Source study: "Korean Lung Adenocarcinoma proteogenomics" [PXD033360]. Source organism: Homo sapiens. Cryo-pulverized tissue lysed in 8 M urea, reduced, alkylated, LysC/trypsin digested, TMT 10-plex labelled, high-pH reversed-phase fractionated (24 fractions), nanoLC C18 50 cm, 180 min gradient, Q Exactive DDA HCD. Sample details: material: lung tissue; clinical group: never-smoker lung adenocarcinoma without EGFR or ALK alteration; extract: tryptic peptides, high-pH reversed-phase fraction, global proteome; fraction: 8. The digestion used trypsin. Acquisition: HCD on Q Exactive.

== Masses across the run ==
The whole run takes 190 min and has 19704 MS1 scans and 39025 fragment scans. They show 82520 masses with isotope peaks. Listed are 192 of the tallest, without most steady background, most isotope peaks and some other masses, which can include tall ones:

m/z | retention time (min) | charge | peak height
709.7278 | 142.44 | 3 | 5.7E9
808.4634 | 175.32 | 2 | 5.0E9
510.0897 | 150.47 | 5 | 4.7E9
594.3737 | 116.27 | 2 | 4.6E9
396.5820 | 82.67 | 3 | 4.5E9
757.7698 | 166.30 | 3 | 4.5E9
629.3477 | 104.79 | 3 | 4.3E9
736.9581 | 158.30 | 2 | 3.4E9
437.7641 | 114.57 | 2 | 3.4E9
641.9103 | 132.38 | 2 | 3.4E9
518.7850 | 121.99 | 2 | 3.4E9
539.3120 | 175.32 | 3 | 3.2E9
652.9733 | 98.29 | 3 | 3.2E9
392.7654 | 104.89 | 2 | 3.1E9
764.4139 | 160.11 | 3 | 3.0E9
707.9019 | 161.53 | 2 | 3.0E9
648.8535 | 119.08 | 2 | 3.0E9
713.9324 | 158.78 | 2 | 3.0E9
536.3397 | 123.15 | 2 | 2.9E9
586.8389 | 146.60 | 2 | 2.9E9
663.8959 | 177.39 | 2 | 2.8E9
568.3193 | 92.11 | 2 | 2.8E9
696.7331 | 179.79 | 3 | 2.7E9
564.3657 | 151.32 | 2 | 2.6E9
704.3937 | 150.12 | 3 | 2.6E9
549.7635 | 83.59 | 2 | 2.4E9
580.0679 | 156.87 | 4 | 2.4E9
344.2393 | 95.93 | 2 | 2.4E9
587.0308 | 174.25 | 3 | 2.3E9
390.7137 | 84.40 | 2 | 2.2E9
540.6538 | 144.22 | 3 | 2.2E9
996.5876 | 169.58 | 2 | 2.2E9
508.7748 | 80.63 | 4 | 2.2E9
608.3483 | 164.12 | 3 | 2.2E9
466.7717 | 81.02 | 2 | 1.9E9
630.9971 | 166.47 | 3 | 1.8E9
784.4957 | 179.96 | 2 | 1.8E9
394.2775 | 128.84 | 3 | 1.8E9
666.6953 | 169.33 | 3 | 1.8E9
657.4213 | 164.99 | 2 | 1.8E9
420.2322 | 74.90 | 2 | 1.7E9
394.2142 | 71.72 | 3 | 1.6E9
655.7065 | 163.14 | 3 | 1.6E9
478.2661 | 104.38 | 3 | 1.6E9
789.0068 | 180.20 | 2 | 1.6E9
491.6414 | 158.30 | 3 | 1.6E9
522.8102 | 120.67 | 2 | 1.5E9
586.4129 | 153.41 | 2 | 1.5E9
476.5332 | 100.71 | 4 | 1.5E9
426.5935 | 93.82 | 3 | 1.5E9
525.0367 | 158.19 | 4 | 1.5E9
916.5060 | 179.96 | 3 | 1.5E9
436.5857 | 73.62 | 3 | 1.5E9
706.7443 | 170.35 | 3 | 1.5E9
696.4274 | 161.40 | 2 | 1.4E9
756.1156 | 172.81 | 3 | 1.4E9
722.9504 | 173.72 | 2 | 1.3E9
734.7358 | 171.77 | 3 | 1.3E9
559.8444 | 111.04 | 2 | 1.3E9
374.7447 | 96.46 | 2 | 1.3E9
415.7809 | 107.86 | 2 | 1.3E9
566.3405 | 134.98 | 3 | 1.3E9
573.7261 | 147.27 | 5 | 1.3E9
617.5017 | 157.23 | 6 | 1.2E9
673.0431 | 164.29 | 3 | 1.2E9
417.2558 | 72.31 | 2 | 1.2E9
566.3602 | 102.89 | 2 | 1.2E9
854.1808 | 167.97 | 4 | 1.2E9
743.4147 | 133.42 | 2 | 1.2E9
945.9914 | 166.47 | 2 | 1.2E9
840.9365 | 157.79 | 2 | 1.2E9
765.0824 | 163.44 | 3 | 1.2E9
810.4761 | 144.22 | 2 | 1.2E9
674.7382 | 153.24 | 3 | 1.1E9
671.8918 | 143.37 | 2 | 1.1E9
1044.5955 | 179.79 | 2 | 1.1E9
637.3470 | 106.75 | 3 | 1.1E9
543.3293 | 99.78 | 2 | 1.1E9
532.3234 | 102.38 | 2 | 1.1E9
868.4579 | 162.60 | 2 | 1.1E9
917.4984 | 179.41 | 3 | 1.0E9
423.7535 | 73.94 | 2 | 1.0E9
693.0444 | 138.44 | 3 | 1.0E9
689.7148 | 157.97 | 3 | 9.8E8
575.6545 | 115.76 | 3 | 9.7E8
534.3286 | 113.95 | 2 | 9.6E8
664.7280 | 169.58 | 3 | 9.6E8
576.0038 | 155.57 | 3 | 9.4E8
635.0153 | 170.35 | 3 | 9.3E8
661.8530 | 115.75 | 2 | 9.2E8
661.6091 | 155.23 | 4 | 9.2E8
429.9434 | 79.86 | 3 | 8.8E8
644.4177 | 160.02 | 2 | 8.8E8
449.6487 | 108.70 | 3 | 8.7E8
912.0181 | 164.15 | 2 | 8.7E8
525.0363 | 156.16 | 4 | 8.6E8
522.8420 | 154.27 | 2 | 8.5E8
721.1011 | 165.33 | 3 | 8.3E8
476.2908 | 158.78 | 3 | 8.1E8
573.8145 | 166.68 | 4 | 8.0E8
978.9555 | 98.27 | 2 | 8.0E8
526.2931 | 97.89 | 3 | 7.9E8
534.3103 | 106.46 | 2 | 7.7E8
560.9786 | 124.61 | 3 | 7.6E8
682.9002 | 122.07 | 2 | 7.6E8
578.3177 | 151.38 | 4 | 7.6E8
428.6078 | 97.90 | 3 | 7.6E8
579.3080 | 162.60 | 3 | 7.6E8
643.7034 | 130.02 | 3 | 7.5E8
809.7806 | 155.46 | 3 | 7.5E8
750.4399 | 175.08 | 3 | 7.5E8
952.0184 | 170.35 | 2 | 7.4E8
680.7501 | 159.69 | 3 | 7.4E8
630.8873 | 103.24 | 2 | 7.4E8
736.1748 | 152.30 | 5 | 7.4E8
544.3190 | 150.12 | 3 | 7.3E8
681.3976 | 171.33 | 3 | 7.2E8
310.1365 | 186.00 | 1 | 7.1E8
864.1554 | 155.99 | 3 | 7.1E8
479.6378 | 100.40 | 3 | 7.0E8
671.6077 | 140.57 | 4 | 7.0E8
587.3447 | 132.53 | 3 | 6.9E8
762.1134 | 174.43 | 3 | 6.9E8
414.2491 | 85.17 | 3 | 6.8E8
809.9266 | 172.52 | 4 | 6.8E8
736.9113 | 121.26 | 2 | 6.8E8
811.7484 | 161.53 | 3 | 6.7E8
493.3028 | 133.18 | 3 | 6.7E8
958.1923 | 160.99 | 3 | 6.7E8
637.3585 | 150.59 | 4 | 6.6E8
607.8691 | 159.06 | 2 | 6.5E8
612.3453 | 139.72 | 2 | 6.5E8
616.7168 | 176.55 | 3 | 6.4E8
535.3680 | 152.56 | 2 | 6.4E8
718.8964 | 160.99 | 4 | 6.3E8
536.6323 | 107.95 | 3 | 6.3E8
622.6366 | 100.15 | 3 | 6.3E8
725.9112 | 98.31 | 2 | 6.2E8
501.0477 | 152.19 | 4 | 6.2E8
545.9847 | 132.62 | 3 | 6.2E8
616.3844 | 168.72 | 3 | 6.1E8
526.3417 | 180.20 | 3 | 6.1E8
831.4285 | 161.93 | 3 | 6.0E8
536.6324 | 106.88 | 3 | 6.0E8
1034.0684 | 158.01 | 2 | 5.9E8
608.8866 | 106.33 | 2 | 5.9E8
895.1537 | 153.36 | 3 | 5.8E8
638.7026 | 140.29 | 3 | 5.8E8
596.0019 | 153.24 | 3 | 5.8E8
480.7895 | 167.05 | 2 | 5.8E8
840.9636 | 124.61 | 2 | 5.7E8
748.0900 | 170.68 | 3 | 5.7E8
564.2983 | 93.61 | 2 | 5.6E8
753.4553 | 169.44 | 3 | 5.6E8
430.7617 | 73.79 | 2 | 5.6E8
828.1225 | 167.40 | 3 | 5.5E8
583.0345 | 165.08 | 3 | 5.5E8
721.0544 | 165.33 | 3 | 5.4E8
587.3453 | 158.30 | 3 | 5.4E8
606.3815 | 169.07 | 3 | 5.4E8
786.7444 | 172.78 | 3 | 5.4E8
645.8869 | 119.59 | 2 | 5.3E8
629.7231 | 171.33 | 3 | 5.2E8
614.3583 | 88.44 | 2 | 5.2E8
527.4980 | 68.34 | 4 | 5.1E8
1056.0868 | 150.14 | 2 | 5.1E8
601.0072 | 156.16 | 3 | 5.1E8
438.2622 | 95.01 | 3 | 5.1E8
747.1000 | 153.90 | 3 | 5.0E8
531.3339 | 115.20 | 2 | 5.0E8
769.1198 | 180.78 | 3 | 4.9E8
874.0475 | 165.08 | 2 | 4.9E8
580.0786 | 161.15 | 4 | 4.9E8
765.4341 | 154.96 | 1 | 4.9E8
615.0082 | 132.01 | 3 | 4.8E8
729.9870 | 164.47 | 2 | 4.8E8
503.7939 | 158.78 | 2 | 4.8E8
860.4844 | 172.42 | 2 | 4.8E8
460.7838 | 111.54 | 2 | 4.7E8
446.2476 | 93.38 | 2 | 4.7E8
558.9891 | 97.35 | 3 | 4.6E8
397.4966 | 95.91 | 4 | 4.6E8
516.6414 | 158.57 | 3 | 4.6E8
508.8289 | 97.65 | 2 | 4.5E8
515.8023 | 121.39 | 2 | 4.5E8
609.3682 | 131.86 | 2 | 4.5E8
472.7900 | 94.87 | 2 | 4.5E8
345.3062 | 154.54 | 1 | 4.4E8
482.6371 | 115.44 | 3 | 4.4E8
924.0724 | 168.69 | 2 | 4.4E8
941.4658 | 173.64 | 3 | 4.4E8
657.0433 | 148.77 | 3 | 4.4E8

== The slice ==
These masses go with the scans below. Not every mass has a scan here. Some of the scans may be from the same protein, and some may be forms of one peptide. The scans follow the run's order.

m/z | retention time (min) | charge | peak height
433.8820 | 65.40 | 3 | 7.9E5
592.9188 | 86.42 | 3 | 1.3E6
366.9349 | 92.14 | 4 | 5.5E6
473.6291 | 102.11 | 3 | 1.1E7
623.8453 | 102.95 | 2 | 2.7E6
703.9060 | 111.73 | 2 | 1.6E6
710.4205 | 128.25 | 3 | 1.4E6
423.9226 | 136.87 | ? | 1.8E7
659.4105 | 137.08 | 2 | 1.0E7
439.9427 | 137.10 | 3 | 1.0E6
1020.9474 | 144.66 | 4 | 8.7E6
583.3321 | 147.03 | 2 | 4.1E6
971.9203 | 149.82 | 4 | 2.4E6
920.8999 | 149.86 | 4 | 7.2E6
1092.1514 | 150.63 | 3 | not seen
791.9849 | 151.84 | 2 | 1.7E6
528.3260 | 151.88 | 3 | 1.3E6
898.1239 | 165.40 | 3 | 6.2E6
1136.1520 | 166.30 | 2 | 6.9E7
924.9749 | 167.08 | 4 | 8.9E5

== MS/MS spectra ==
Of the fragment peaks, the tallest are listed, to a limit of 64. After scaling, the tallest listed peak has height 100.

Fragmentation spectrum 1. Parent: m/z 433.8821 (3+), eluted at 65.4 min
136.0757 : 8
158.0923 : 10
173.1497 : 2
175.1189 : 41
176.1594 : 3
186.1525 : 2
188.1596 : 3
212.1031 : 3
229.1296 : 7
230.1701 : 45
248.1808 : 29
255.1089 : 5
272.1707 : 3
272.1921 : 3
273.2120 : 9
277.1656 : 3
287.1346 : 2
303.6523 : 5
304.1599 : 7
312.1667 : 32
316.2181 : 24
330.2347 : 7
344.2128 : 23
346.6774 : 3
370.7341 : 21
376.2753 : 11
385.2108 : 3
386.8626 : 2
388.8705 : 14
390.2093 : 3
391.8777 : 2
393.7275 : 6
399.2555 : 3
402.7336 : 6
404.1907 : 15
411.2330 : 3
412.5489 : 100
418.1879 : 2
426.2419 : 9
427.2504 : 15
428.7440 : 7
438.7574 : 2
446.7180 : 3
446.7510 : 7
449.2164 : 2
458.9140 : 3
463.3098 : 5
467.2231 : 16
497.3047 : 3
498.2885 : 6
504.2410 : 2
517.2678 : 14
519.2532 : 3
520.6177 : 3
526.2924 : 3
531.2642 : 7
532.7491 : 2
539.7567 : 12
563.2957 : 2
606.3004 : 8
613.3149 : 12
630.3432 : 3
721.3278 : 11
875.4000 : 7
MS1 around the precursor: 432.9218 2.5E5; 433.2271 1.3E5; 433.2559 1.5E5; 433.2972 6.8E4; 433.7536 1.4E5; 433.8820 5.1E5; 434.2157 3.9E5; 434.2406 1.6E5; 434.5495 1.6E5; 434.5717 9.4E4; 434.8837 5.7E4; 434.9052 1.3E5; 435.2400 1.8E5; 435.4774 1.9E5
ID: [TMT6plex]-NM[Oxidation]ADRYER
P(correct): 99%
Close rivals: none
From: CTP synthase 2 (CTPS2, Q9NRF8)
Annotation: 136.0757 = imm. Y, 158.0923 = y1-NH3, 175.1189 = y1, 230.1701 = intact tag, 287.1346 = y2-NH3, 303.6523 = y4-NH3++, 304.1599 = y2, 312.1667 = y4++, 316.2181 = a1, 344.2128 = b1, 412.5489 = parent-CH4SO+++, 427.2504 = b2-CH4SO, 449.2164 = y3-H2O, 467.2231 = y3, 498.2885 = b3-CH4SO, 606.3004 = y4-NH3, 613.3149 = b4-CH4SO, 721.3278 = y5-NH3

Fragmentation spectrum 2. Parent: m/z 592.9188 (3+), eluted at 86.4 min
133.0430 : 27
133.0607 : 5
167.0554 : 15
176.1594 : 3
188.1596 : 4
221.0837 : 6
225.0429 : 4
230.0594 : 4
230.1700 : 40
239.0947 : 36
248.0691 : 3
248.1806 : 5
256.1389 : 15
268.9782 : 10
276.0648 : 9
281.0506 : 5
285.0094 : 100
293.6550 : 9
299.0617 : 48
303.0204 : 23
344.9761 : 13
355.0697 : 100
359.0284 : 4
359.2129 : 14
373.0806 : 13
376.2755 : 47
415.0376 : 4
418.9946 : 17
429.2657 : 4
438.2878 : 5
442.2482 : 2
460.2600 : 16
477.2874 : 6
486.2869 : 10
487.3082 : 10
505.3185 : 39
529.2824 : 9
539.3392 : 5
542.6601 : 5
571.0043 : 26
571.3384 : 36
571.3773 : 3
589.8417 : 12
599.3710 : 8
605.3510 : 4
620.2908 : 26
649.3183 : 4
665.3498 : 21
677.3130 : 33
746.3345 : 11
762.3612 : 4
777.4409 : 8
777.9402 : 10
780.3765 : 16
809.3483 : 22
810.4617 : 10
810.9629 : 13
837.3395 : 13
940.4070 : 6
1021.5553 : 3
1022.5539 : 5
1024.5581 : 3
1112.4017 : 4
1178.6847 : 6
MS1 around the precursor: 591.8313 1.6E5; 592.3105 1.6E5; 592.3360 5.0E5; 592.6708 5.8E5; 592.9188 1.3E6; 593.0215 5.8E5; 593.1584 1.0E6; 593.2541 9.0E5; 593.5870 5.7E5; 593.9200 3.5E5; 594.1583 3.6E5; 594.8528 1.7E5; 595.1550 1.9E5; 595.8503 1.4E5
ID: [TMT6plex]-ETC[Carbamidomethyl]GC[Carbamidomethyl]C[Carbamidomethyl]DC[Carbamidomethyl]EK[TMT6plex]
P(correct): 99%
Close rivals: none
From: Collagen alpha-2(VI) chain (COL6A2, P12110)
Annotation: 133.0430 = imm. C(cam), 230.1700 = intact tag, 359.2129 = b1, 376.2755 = y1, 442.2482 = b2-H2O, 460.2600 = b2, 487.3082 = y2-H2O, 505.3185 = y2, 620.2908 = b3, 649.3183 = a4, 665.3498 = y3, 677.3130 = b4, 762.3612 = y4-H2O, 780.3765 = y4, 809.3483 = a5, 837.3395 = b5, 940.4070 = y5, 1112.4017 = b7

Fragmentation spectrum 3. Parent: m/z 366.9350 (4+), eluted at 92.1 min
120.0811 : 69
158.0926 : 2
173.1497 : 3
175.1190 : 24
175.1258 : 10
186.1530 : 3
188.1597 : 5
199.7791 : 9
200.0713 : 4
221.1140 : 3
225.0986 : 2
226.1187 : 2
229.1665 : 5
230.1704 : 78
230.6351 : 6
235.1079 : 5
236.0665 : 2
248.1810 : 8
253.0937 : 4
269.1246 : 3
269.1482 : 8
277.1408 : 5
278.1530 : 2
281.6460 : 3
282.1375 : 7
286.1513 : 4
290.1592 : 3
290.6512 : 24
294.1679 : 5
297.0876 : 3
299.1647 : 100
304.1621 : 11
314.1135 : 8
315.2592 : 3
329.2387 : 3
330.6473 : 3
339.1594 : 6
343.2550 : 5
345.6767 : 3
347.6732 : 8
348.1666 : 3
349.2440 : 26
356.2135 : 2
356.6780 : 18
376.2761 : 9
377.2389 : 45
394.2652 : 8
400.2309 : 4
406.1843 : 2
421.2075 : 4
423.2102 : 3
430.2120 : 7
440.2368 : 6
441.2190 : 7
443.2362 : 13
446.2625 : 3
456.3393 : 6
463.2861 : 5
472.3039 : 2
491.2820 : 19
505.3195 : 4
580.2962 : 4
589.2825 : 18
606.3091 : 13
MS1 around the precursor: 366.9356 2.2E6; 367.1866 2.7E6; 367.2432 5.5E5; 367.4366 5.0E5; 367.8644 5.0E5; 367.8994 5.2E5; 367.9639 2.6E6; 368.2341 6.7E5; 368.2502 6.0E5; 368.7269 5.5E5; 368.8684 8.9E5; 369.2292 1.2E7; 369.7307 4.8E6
ID: [TMT6plex]-FNDFDHRER
P(correct): 99%
Close rivals: none
From: SAFB-like transcription modulator (SLTM, Q9NWH9)
Annotation: 120.0811 = imm. F, 158.0926 = y1-NH3, 175.1190 = y1, 199.7791 = y4+++, 225.0986 = DH-CO internal, 230.1704 = intact tag, 230.6351 = y3++, 253.0937 = DH internal, 286.1513 = y2-H2O, 290.1592 = y4-H2O++, 290.6512 = y4-NH3++, 294.1679 = HR internal, 299.1647 = y4++, 304.1621 = y2, 347.6732 = y5-H2O++, 348.1666 = y5-NH3++, 349.2440 = a1, 356.6780 = y5++, 377.2389 = b1, 421.2075 = y6-H2O++, 423.2102 = HRE internal, 430.2120 = y6++, 443.2362 = y3-NH3, 463.2861 = a2, 491.2820 = b2, 580.2962 = y4-NH3, 589.2825 = b3-NH3, 606.3091 = b3

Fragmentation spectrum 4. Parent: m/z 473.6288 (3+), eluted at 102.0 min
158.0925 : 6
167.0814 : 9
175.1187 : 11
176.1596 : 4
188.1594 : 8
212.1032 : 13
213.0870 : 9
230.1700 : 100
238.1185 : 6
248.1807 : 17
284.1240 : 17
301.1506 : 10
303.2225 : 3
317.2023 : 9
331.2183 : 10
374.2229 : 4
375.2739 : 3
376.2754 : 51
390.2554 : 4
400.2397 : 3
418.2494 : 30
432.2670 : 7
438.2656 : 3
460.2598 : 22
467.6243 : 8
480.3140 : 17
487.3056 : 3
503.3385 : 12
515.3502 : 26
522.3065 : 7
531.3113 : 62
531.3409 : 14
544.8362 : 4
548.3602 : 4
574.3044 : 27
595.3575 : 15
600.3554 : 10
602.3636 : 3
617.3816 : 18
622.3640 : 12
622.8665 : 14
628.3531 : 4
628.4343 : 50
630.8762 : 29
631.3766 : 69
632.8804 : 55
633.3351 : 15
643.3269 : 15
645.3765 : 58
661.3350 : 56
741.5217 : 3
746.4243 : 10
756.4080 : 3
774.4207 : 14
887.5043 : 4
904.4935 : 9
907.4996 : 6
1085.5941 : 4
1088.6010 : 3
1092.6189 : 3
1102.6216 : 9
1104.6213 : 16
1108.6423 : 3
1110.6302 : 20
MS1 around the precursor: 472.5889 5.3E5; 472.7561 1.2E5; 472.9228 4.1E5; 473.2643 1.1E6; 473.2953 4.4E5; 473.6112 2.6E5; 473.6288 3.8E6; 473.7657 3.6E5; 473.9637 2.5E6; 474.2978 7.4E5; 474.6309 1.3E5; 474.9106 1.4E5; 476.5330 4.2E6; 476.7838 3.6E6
ID: [TMT6plex]-TENSILRK[TMT6plex]
P(correct): 99%
Close rivals: none
From: CTP synthase 2 (CTPS2, Q9NRF8)
Annotation: 230.1700 = intact tag, 303.2225 = a1, 331.2183 = b1, 376.2754 = y1, 432.2670 = a2, 460.2598 = b2, 467.6243 = parent-H2O+++, 480.3140 = y6++, 515.3502 = y2-NH3, 522.3065 = b7++, 544.8362 = y7++, 574.3044 = b3, 628.4343 = y3-NH3, 643.3269 = b4-H2O, 661.3350 = b4, 741.5217 = y4-NH3, 746.4243 = a5, 756.4080 = b5-H2O, 774.4207 = b5, 887.5043 = b6

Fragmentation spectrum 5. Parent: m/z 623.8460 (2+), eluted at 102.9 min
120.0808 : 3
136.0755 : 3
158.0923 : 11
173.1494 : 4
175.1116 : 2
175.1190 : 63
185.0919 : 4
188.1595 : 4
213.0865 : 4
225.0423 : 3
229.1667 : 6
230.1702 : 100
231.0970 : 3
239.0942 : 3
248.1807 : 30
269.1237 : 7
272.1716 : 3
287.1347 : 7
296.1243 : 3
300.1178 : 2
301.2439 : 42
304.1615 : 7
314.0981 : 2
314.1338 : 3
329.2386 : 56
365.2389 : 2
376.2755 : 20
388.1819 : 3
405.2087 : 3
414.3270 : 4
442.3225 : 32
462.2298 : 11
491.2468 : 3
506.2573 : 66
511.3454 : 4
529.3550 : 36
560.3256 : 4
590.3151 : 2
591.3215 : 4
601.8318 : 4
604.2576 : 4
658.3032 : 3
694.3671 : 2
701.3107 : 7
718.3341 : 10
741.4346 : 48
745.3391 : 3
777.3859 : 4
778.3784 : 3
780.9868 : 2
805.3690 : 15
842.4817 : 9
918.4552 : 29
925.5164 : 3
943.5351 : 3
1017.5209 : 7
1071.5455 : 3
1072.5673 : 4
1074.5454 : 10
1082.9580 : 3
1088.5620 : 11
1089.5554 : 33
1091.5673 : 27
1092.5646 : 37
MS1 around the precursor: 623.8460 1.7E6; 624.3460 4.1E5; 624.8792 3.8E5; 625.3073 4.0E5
ID: [TMT6plex]-VISPDTTER
P(correct): 99%
Close rivals: none
From: Collagen alpha-2(VI) chain (COL6A2, P12110)
Annotation: 158.0923 = y1-NH3, 175.1190 = y1, 185.0919 = SP internal, 213.0865 = PD internal, 230.1702 = intact tag, 231.0970 = TE internal, 287.1347 = y2-NH3, 296.1243 = PDT-H2O internal, 300.1178 = SPD internal, 301.2439 = a1, 304.1615 = y2, 314.1338 = PDT internal, 329.2386 = b1, 388.1819 = y3-NH3, 405.2087 = y3, 414.3270 = a2, 442.3225 = b2, 506.2573 = y4, 511.3454 = b3-H2O, 529.3550 = b3, 604.2576 = y5-NH3, 701.3107 = y6-NH3, 718.3341 = y6, 741.4346 = b5, 805.3690 = y7, 842.4817 = b6, 918.4552 = y8, 925.5164 = b7-H2O, 943.5351 = b7, 1072.5673 = b8

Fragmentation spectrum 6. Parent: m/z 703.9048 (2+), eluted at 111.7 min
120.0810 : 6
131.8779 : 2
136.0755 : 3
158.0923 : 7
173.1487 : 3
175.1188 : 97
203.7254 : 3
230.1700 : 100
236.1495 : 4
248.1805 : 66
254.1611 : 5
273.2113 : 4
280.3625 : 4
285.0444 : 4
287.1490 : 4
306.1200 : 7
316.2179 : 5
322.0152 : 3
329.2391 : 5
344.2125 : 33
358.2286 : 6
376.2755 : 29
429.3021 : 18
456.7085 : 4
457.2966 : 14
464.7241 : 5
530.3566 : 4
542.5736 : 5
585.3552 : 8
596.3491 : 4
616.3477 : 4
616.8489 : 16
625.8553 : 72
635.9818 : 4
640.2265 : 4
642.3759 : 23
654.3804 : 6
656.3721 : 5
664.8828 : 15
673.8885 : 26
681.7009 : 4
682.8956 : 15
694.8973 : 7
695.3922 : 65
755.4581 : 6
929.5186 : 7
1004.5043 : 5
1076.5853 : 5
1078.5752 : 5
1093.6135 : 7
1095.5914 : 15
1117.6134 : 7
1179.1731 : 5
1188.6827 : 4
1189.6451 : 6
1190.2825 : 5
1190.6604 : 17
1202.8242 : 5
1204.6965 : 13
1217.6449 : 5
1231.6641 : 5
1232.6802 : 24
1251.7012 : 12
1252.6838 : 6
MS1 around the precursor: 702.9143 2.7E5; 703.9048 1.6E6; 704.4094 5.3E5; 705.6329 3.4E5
ID: [TMT6plex]-NLQGISSFRR
P(correct): 99%
Close rivals: none
From: Collagen alpha-2(VI) chain (COL6A2, P12110)
Annotation: 120.0810 = imm. F, 158.0923 = y1-NH3, 175.1188 = y1, 230.1700 = intact tag, 316.2179 = a1, 344.2125 = b1, 429.3021 = a2, 457.2966 = b2, 585.3552 = b3, 616.8489 = b9++, 642.3759 = b4, 694.8973 = parent-H2O++, 695.3922 = parent-NH3++, 755.4581 = b5, 929.5186 = b7, 1076.5853 = b8, 1204.6965 = a9, 1232.6802 = b9

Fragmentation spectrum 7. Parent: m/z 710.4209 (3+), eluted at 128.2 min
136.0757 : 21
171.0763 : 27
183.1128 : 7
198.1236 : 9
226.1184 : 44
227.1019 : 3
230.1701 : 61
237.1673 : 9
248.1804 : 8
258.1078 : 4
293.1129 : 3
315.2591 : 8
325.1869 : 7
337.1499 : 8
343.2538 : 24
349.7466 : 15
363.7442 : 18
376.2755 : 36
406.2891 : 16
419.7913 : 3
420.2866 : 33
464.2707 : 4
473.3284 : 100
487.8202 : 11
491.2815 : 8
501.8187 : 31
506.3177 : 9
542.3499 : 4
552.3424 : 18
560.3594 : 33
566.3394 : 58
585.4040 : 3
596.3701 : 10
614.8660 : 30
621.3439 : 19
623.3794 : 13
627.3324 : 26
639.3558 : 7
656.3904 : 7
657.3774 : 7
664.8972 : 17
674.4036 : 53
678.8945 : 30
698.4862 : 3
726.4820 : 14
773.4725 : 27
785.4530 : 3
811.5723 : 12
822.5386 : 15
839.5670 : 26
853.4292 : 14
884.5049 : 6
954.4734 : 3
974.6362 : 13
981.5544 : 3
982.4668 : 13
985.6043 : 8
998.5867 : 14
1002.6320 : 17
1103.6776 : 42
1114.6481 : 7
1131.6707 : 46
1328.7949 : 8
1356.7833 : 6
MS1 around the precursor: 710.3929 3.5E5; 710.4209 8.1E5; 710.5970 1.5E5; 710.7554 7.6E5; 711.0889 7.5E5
ID: [TMT6plex]-RQVLLYEPQVNSPK[TMT6plex]
P(correct): 99%
Close rivals: none
From: Cullin-5 (CUL5, Q93034)
Annotation: 136.0757 = imm. Y, 198.1236 = PQ-CO internal, 226.1184 = PQ internal, 227.1019 = EP internal, 230.1701 = intact tag, 237.1673 = y2++, 293.1129 = YE internal, 325.1869 = PQV internal, 363.7442 = b4++, 376.2755 = y1, 420.2866 = b5++, 473.3284 = y2, 491.2815 = y7-NH3++, 501.8187 = b6++, 542.3499 = y3-H2O, 560.3594 = y3, 566.3394 = b7++, 585.4040 = a3, 596.3701 = b3-NH3, 614.8660 = b8++, 656.3904 = y4-H2O, 657.3774 = y4-NH3, 674.4036 = y4, 678.8945 = b9++, 698.4862 = a4, 726.4820 = b4, 773.4725 = y5, 785.4530 = b11++, 811.5723 = a5, 822.5386 = b5-NH3, 839.5670 = b5, 884.5049 = y6-NH3, 974.6362 = a6, 981.5544 = y7-NH3, 985.6043 = b6-NH3, 998.5867 = y7, 1002.6320 = b6, 1103.6776 = a7, 1114.6481 = b7-NH3, 1131.6707 = b7, 1328.7949 = a9, 1356.7833 = b9

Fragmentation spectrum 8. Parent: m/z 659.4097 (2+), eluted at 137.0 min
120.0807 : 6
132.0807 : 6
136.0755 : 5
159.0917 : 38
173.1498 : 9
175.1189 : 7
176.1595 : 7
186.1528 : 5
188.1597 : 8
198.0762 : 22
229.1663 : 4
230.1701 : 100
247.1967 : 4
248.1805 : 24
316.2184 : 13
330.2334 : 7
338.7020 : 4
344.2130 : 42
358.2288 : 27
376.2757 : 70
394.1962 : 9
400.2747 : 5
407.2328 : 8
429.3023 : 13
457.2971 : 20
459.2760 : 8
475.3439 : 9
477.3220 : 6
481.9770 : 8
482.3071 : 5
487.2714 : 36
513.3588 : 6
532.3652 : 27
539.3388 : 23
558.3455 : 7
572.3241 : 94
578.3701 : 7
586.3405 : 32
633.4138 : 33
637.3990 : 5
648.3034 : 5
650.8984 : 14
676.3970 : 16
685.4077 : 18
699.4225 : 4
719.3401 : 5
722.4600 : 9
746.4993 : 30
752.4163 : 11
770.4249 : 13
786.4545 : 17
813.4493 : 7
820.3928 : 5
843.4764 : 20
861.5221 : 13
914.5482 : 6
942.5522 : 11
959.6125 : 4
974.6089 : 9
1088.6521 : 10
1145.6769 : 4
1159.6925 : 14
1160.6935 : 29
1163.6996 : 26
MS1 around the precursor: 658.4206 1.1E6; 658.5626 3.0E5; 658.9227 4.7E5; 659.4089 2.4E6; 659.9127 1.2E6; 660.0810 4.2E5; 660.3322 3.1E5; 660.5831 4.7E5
ID: [TMT6plex]-NLDITGVK[TMT6plex]
P(correct): 99%
Close rivals: none
From: SAFB-like transcription modulator (SLTM, Q9NWH9)
Annotation: 230.1701 = intact tag, 316.2184 = a1, 344.2130 = b1, 376.2757 = y1, 429.3023 = a2, 457.2971 = b2, 475.3439 = y2, 532.3652 = y3, 572.3241 = b3, 633.4138 = y4, 650.8984 = parent-NH3++, 685.4077 = b4, 746.4993 = y5, 786.4545 = b5, 843.4764 = b6, 861.5221 = y6, 914.5482 = a7, 942.5522 = b7, 974.6089 = y7

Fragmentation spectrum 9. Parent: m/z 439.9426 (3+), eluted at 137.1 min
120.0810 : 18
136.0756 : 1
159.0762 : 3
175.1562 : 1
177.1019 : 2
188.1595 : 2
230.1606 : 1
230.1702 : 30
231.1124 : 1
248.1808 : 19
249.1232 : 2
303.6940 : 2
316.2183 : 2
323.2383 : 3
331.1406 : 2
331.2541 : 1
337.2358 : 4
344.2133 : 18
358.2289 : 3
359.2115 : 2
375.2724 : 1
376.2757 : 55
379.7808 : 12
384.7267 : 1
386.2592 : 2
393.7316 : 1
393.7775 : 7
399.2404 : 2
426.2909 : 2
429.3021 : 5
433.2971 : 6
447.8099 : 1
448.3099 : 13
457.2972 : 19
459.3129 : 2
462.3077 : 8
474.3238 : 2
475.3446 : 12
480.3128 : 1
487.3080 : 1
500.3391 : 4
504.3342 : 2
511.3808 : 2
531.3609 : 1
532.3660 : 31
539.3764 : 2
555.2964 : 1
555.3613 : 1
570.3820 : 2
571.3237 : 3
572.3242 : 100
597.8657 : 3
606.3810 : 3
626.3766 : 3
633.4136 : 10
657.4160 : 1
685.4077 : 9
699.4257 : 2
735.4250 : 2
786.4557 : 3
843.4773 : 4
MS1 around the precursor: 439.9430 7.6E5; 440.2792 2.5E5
Same neutral mass as scan 8, at another charge and at about the same time. Shared peaks include that scan's b3, b4, b5, b6, y1, y2, y3 and y4.
ID: [TMT6plex]-NLDITGVK[TMT6plex]
P(correct): 99%
Close rivals: none
From: SAFB-like transcription modulator (SLTM, Q9NWH9)
Annotation: 159.0762 = TG internal, 230.1702 = intact tag, 316.2183 = a1, 344.2133 = b1, 376.2757 = y1, 429.3021 = a2, 457.2972 = b2, 475.3446 = y2, 532.3660 = y3, 555.2964 = b3-NH3, 572.3242 = b3, 633.4136 = y4, 657.4160 = a4, 685.4077 = b4, 786.4557 = b5, 843.4773 = b6

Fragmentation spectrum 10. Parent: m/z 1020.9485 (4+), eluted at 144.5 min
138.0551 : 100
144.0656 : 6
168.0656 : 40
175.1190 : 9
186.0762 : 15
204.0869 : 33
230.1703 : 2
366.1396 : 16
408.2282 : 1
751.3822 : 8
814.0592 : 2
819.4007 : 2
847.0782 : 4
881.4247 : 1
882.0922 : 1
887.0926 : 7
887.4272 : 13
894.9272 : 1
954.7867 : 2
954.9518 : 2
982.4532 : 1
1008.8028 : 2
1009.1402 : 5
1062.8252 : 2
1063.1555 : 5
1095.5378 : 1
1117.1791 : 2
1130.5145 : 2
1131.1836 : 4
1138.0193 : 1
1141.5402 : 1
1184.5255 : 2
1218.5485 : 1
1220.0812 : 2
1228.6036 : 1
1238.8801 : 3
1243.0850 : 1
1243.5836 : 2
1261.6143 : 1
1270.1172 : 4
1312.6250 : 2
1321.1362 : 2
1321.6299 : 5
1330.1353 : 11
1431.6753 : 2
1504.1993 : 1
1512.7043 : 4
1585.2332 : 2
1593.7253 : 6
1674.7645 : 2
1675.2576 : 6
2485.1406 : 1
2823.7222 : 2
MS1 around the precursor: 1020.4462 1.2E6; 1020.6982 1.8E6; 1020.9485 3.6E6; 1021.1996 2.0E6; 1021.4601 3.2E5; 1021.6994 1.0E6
ID: [TMT6plex]-GTFTDC[Carbamidomethyl]ALAN[Glycan:HexNAc4Hex5]MTEQIRQDR selected as M+2
P(correct): 90%
Close rivals: none
From: Collagen alpha-2(VI) chain (COL6A2, P12110)
Annotation: 138.0551 = ox HexNAc fragment, 144.0656 = ox HexNAc fragment, 168.0656 = ox HexNAc-2H2O, 175.1190 = y1, 186.0762 = ox HexNAc-H2O, 204.0869 = ox HexNAc, 230.1703 = intact tag, 366.1396 = ox HexHexNAc, 408.2282 = y6++, 751.3822 = b5, 819.4007 = Y0+++, 887.0926 = Y1+++, 887.4272 = Y1+++ iso1, 954.7867 = Y2+++, 982.4532 = b7, 1008.8028 = Y3+++, 1009.1402 = Y3+++ iso1, 1062.8252 = Y4+++, 1063.1555 = Y4+++ iso1, 1095.5378 = b8, 1141.5402 = b18++, 1228.6036 = Y0++, 1330.1353 = Y1++, 1431.6753 = Y2++, 1512.7043 = b12, 1593.7253 = Y4++, 1674.7645 = Y5++, 1675.2576 = Y5++ iso1

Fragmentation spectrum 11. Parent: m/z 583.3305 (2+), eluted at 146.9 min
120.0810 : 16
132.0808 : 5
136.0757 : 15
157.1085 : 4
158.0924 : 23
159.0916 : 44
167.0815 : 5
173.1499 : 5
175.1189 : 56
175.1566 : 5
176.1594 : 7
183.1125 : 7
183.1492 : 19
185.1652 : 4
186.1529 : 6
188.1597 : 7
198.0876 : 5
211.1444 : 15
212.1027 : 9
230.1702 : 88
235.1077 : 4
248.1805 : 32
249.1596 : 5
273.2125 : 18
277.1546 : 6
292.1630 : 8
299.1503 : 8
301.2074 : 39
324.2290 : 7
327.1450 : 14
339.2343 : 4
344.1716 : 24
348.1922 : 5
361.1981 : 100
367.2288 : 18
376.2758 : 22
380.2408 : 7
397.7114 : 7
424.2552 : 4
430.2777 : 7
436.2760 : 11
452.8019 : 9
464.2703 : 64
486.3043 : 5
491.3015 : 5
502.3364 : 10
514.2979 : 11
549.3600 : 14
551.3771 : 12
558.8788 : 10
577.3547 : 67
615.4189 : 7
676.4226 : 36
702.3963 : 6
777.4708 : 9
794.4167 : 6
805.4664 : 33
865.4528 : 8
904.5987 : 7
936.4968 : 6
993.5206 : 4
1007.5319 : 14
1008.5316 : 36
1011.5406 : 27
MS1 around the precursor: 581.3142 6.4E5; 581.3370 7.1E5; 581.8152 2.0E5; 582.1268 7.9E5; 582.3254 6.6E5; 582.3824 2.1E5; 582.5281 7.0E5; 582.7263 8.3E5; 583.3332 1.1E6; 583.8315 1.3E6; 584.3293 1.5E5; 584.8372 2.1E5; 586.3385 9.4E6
ID: [TMT6plex]-AYIVEWR
P(correct): 99%
Close rivals: none
From: Cullin-5 (CUL5, Q93034)
Annotation: 136.0757 = imm. Y, 157.1085 = y1-H2O, 158.0924 = y1-NH3, 159.0916 = imm. W, 175.1189 = y1, 230.1702 = intact tag, 249.1596 = YI-CO internal, 273.2125 = a1, 277.1546 = YI internal, 301.2074 = b1, 344.1716 = y2-NH3, 361.1981 = y2, 436.2760 = a2, 464.2703 = b2, 549.3600 = a3, 577.3547 = b3, 676.4226 = b4, 702.3963 = y5, 777.4708 = a5, 805.4664 = b5, 865.4528 = y6

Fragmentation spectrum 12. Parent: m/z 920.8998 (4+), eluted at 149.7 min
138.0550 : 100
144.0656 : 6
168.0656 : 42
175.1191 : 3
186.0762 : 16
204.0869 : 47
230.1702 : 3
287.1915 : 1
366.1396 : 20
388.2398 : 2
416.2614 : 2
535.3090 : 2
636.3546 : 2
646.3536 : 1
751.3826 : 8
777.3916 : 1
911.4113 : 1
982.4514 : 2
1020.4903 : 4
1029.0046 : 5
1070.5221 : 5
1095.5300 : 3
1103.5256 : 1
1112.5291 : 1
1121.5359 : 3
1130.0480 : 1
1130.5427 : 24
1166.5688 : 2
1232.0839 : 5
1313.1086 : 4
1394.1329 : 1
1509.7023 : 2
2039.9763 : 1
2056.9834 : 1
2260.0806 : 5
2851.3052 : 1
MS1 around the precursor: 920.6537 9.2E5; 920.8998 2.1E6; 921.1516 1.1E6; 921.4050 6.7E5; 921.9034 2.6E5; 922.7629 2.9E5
ID: [TMT6plex]-GTFTDC[Carbamidomethyl]ALAN[Glycan:HexNAc4Hex5]MTEQIR selected as M+1
P(correct): 90%
Close rivals: none
From: Collagen alpha-2(VI) chain (COL6A2, P12110)
Annotation: 138.0550 = ox HexNAc fragment, 144.0656 = ox HexNAc fragment, 168.0656 = ox HexNAc-2H2O, 175.1191 = y1, 186.0762 = ox HexNAc-H2O, 204.0869 = ox HexNAc, 230.1702 = intact tag, 287.1915 = b1, 366.1396 = ox HexHexNAc, 388.2398 = b2, 416.2614 = y3, 535.3090 = b3, 636.3546 = b4, 646.3536 = y5, 751.3826 = b5, 777.3916 = y6, 911.4113 = b6, 982.4514 = b7, 1029.0046 = Y0++, 1095.5300 = b8, 1130.5427 = Y1++, 1166.5688 = b9, 1232.0839 = Y2++, 1313.1086 = Y3++, 1394.1329 = Y4++, 2056.9834 = Y0, 2260.0806 = Y1

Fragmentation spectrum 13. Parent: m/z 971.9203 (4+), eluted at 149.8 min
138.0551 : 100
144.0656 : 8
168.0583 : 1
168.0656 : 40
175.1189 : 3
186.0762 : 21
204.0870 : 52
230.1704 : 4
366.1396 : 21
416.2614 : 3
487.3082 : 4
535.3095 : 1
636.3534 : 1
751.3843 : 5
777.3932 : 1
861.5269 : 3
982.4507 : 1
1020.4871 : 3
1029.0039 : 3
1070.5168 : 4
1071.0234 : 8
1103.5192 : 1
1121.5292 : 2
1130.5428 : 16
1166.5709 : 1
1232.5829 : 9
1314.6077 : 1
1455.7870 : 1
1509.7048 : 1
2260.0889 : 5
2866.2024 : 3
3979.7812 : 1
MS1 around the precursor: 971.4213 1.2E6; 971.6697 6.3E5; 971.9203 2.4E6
ID: [TMT6plex]-GTFTDC[Carbamidomethyl]ALAN[Glycan:HexNAc5Hex5]MTEQIR selected as M+2
P(correct): 90%
Close rivals: none
From: Collagen alpha-2(VI) chain (COL6A2, P12110)
Annotation: 138.0551 = ox HexNAc fragment, 144.0656 = ox HexNAc fragment, 168.0656 = ox HexNAc-2H2O, 175.1189 = y1, 186.0762 = ox HexNAc-H2O, 204.0870 = ox HexNAc, 230.1704 = intact tag, 366.1396 = ox HexHexNAc, 416.2614 = y3, 535.3095 = b3, 636.3534 = b4, 751.3843 = b5, 777.3932 = y6, 982.4507 = b7, 1029.0039 = Y0++, 1130.5428 = Y1++, 1166.5709 = b9, 2260.0889 = Y1

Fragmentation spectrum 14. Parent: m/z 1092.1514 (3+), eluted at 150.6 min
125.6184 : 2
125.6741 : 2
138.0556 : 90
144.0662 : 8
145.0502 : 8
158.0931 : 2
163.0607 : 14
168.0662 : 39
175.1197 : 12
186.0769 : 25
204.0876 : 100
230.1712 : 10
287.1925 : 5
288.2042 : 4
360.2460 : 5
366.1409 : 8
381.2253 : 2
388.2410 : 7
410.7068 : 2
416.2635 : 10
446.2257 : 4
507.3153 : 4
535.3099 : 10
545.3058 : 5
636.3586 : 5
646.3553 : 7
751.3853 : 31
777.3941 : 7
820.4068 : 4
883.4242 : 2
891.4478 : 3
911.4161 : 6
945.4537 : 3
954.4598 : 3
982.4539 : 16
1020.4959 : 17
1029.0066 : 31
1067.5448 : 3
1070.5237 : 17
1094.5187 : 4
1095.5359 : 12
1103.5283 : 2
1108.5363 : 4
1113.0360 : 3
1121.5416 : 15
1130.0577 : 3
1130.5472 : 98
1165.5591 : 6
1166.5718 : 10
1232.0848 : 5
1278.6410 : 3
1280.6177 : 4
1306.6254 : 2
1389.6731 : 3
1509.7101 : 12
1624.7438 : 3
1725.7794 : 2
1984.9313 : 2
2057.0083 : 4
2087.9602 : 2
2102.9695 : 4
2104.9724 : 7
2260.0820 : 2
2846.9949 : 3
ID: [TMT6plex]-GTFTDC[Carbamidomethyl]ALAN[Glycan:HexNAc2Hex5]MTEQIR selected as M+1
P(correct): 90%
Close rivals: none
From: Collagen alpha-2(VI) chain (COL6A2, P12110)
Annotation: 138.0556 = ox HexNAc fragment, 144.0662 = ox HexNAc fragment, 158.0931 = y1-NH3, 168.0662 = ox HexNAc-2H2O, 175.1197 = y1, 186.0769 = ox HexNAc-H2O, 204.0876 = ox HexNAc, 230.1712 = intact tag, 287.1925 = b1, 288.2042 = y2, 360.2460 = a2, 366.1409 = ox HexHexNAc, 388.2410 = b2, 416.2635 = y3, 446.2257 = y7++, 507.3153 = a3, 535.3099 = b3, 545.3058 = y4, 636.3586 = b4, 646.3553 = y5, 751.3853 = b5, 777.3941 = y6, 883.4242 = a6, 911.4161 = b6, 945.4537 = y8-NH3, 954.4598 = a7, 982.4539 = b7, 1029.0066 = Y0++, 1067.5448 = a8, 1095.5359 = b8, 1130.5472 = Y1++, 1166.5718 = b9, 1232.0848 = Y2++, 1280.6177 = b10, 1306.6254 = y11, 2057.0083 = Y0, 2260.0820 = Y1

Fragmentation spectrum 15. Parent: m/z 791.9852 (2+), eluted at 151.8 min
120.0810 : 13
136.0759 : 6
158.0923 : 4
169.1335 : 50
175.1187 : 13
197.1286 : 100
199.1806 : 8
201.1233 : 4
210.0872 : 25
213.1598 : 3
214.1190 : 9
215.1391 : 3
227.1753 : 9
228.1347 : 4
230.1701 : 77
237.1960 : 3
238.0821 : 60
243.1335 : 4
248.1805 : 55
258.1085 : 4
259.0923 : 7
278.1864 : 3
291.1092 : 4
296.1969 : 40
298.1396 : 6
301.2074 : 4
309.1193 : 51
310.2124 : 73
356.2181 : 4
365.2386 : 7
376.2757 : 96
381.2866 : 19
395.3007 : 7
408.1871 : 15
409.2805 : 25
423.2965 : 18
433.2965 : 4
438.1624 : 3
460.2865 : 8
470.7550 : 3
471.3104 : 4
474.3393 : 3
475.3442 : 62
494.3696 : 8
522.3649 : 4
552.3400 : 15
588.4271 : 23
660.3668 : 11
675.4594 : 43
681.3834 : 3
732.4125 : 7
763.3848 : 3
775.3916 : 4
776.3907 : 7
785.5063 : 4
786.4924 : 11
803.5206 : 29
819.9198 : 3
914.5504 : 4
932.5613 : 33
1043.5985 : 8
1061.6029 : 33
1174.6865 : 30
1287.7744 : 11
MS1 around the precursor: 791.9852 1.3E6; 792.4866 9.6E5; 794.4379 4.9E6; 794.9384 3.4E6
ID: VPVLLEEQSIVK[TMT6plex]
P(correct): 99%
Close rivals: none
From: CTP synthase 2 (CTPS2, Q9NRF8)
Annotation: 169.1335 = a2, 197.1286 = b2, 199.1806 = LL-CO internal, 201.1233 = SI internal, 213.1598 = VL internal, 215.1391 = LE-CO internal, 227.1753 = LL internal, 230.1701 = intact tag, 243.1335 = LE internal, 258.1085 = EQ internal, 259.0923 = EE internal, 278.1864 = b3-H2O, 296.1969 = b3, 310.2124 = PVL internal, 356.2181 = LLE internal, 376.2757 = y1, 381.2866 = a4, 409.2805 = b4, 423.2965 = PVLL internal, 475.3442 = y2, 494.3696 = a5, 522.3649 = b5, 552.3400 = PVLLE internal, 588.4271 = y3, 675.4594 = y4, 681.3834 = PVLLEE internal, 785.5063 = y5-H2O, 786.4924 = y5-NH3, 803.5206 = y5, 914.5504 = y6-H2O, 932.5613 = y6, 1043.5985 = y7-H2O, 1061.6029 = y7, 1174.6865 = y8, 1287.7744 = y9

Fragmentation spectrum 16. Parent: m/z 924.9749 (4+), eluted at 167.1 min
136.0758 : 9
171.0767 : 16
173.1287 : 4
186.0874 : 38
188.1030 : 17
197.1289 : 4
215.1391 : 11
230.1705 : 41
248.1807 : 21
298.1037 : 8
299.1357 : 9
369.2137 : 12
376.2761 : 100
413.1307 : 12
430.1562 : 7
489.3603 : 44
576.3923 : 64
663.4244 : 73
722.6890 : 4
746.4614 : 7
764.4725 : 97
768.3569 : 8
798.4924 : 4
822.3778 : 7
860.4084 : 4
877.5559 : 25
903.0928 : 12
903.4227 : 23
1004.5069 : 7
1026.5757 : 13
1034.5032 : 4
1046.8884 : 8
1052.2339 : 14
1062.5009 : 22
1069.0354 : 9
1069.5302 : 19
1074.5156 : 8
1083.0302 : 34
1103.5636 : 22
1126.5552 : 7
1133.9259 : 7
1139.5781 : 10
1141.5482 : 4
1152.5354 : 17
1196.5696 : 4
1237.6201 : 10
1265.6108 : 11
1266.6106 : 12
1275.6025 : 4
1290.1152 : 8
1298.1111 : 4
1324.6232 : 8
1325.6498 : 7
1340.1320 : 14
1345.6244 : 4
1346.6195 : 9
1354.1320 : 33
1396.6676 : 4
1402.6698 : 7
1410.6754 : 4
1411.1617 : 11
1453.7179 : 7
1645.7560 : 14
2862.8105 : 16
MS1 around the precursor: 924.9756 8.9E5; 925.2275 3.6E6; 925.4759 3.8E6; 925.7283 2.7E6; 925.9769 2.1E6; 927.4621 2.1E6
ID: [Acetyl]-AGQEDPVQREIHQDWANREYIEIITSSIK[TMT6plex]
P(correct): 99%
Close rivals: none
From: Protein BRICK1 (BRK1, Q8WUW1)
Annotation: 136.0758 = imm. Y, 171.0767 = b2, 186.0874 = GQ internal, 197.1289 = PV internal, 215.1391 = IT internal, 230.1705 = intact tag, 299.1357 = b3, 376.2761 = y1, 430.1562 = GQED internal, 489.3603 = y2, 576.3923 = y3, 663.4244 = y4, 746.4614 = y5-H2O, 764.4725 = y5, 822.3778 = b20+++, 877.5559 = y6, 903.0928 = b22+++, 903.4227 = b22+++ iso1, 1026.5757 = y15++, 1052.2339 = y24+++, 1152.5354 = b10, 1237.6201 = a11, 1265.6108 = b11, 1266.6106 = b11 iso1, 1345.6244 = b22-NH3++, 1354.1320 = b22++, 1402.6698 = b12, 1410.6754 = b23++, 1645.7560 = b14

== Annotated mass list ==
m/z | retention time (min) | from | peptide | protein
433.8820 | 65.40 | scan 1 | [TMT6plex]-NM[Oxidation]ADRYER | CTPS2
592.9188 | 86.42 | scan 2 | [TMT6plex]-ETC[Carbamidomethyl]GC[Carbamidomethyl]C[Carbamidomethyl]DC[Carbamidomethyl]EK[TMT6plex] | COL6A2
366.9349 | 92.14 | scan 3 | [TMT6plex]-FNDFDHRER | SLTM
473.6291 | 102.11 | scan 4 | [TMT6plex]-TENSILRK[TMT6plex] | CTPS2
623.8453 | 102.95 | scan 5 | [TMT6plex]-VISPDTTER | COL6A2
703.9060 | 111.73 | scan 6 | [TMT6plex]-NLQGISSFRR | COL6A2
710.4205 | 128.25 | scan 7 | [TMT6plex]-RQVLLYEPQVNSPK[TMT6plex] | CUL5
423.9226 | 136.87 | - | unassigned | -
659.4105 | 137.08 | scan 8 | [TMT6plex]-NLDITGVK[TMT6plex] | SLTM
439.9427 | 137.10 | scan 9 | [TMT6plex]-NLDITGVK[TMT6plex] | SLTM
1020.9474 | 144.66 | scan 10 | [TMT6plex]-GTFTDC[Carbamidomethyl]ALAN[Glycan:HexNAc4Hex5]MTEQIRQDR selected as M+2 | COL6A2
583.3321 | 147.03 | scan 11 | [TMT6plex]-AYIVEWR | CUL5
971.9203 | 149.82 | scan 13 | [TMT6plex]-GTFTDC[Carbamidomethyl]ALAN[Glycan:HexNAc5Hex5]MTEQIR selected as M+2 | COL6A2
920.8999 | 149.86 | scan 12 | [TMT6plex]-GTFTDC[Carbamidomethyl]ALAN[Glycan:HexNAc4Hex5]MTEQIR selected as M+1 | COL6A2
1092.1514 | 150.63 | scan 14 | [TMT6plex]-GTFTDC[Carbamidomethyl]ALAN[Glycan:HexNAc2Hex5]MTEQIR selected as M+1 | COL6A2
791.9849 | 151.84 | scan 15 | VPVLLEEQSIVK[TMT6plex] | CTPS2
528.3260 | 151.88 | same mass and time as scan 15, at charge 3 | VPVLLEEQSIVK[TMT6plex] | CTPS2
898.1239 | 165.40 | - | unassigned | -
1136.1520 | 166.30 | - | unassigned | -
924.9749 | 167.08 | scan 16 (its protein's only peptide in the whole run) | [Acetyl]-AGQEDPVQREIHQDWANREYIEIITSSIK[TMT6plex] | BRK1 (rests on one peptide)

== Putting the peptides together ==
- Scans 1, 4 and 15: 3 peptides of CTP synthase 2 (CTPS2, Q9NRF8). These scans cover residues 253-264, 287-294 and 459-466 of its 586 residues.
- Scans 2, 5, 6, 10, 12, 13 and 14: 5 peptides of Collagen alpha-2(VI) chain (COL6A2, P12110). These scans cover residues 25-33, 121-149 and 600-609 of its 1019 residues.
- Scans 3, 8 and 9: 2 peptides of SAFB-like transcription modulator (SLTM, Q9NWH9). These scans cover residues 38-45 and 768-776 of its 1034 residues.
- Scans 7 and 11: 2 peptides of Cullin-5 (CUL5, Q93034). These scans cover residues 92-98 and 645-658 of its 780 residues.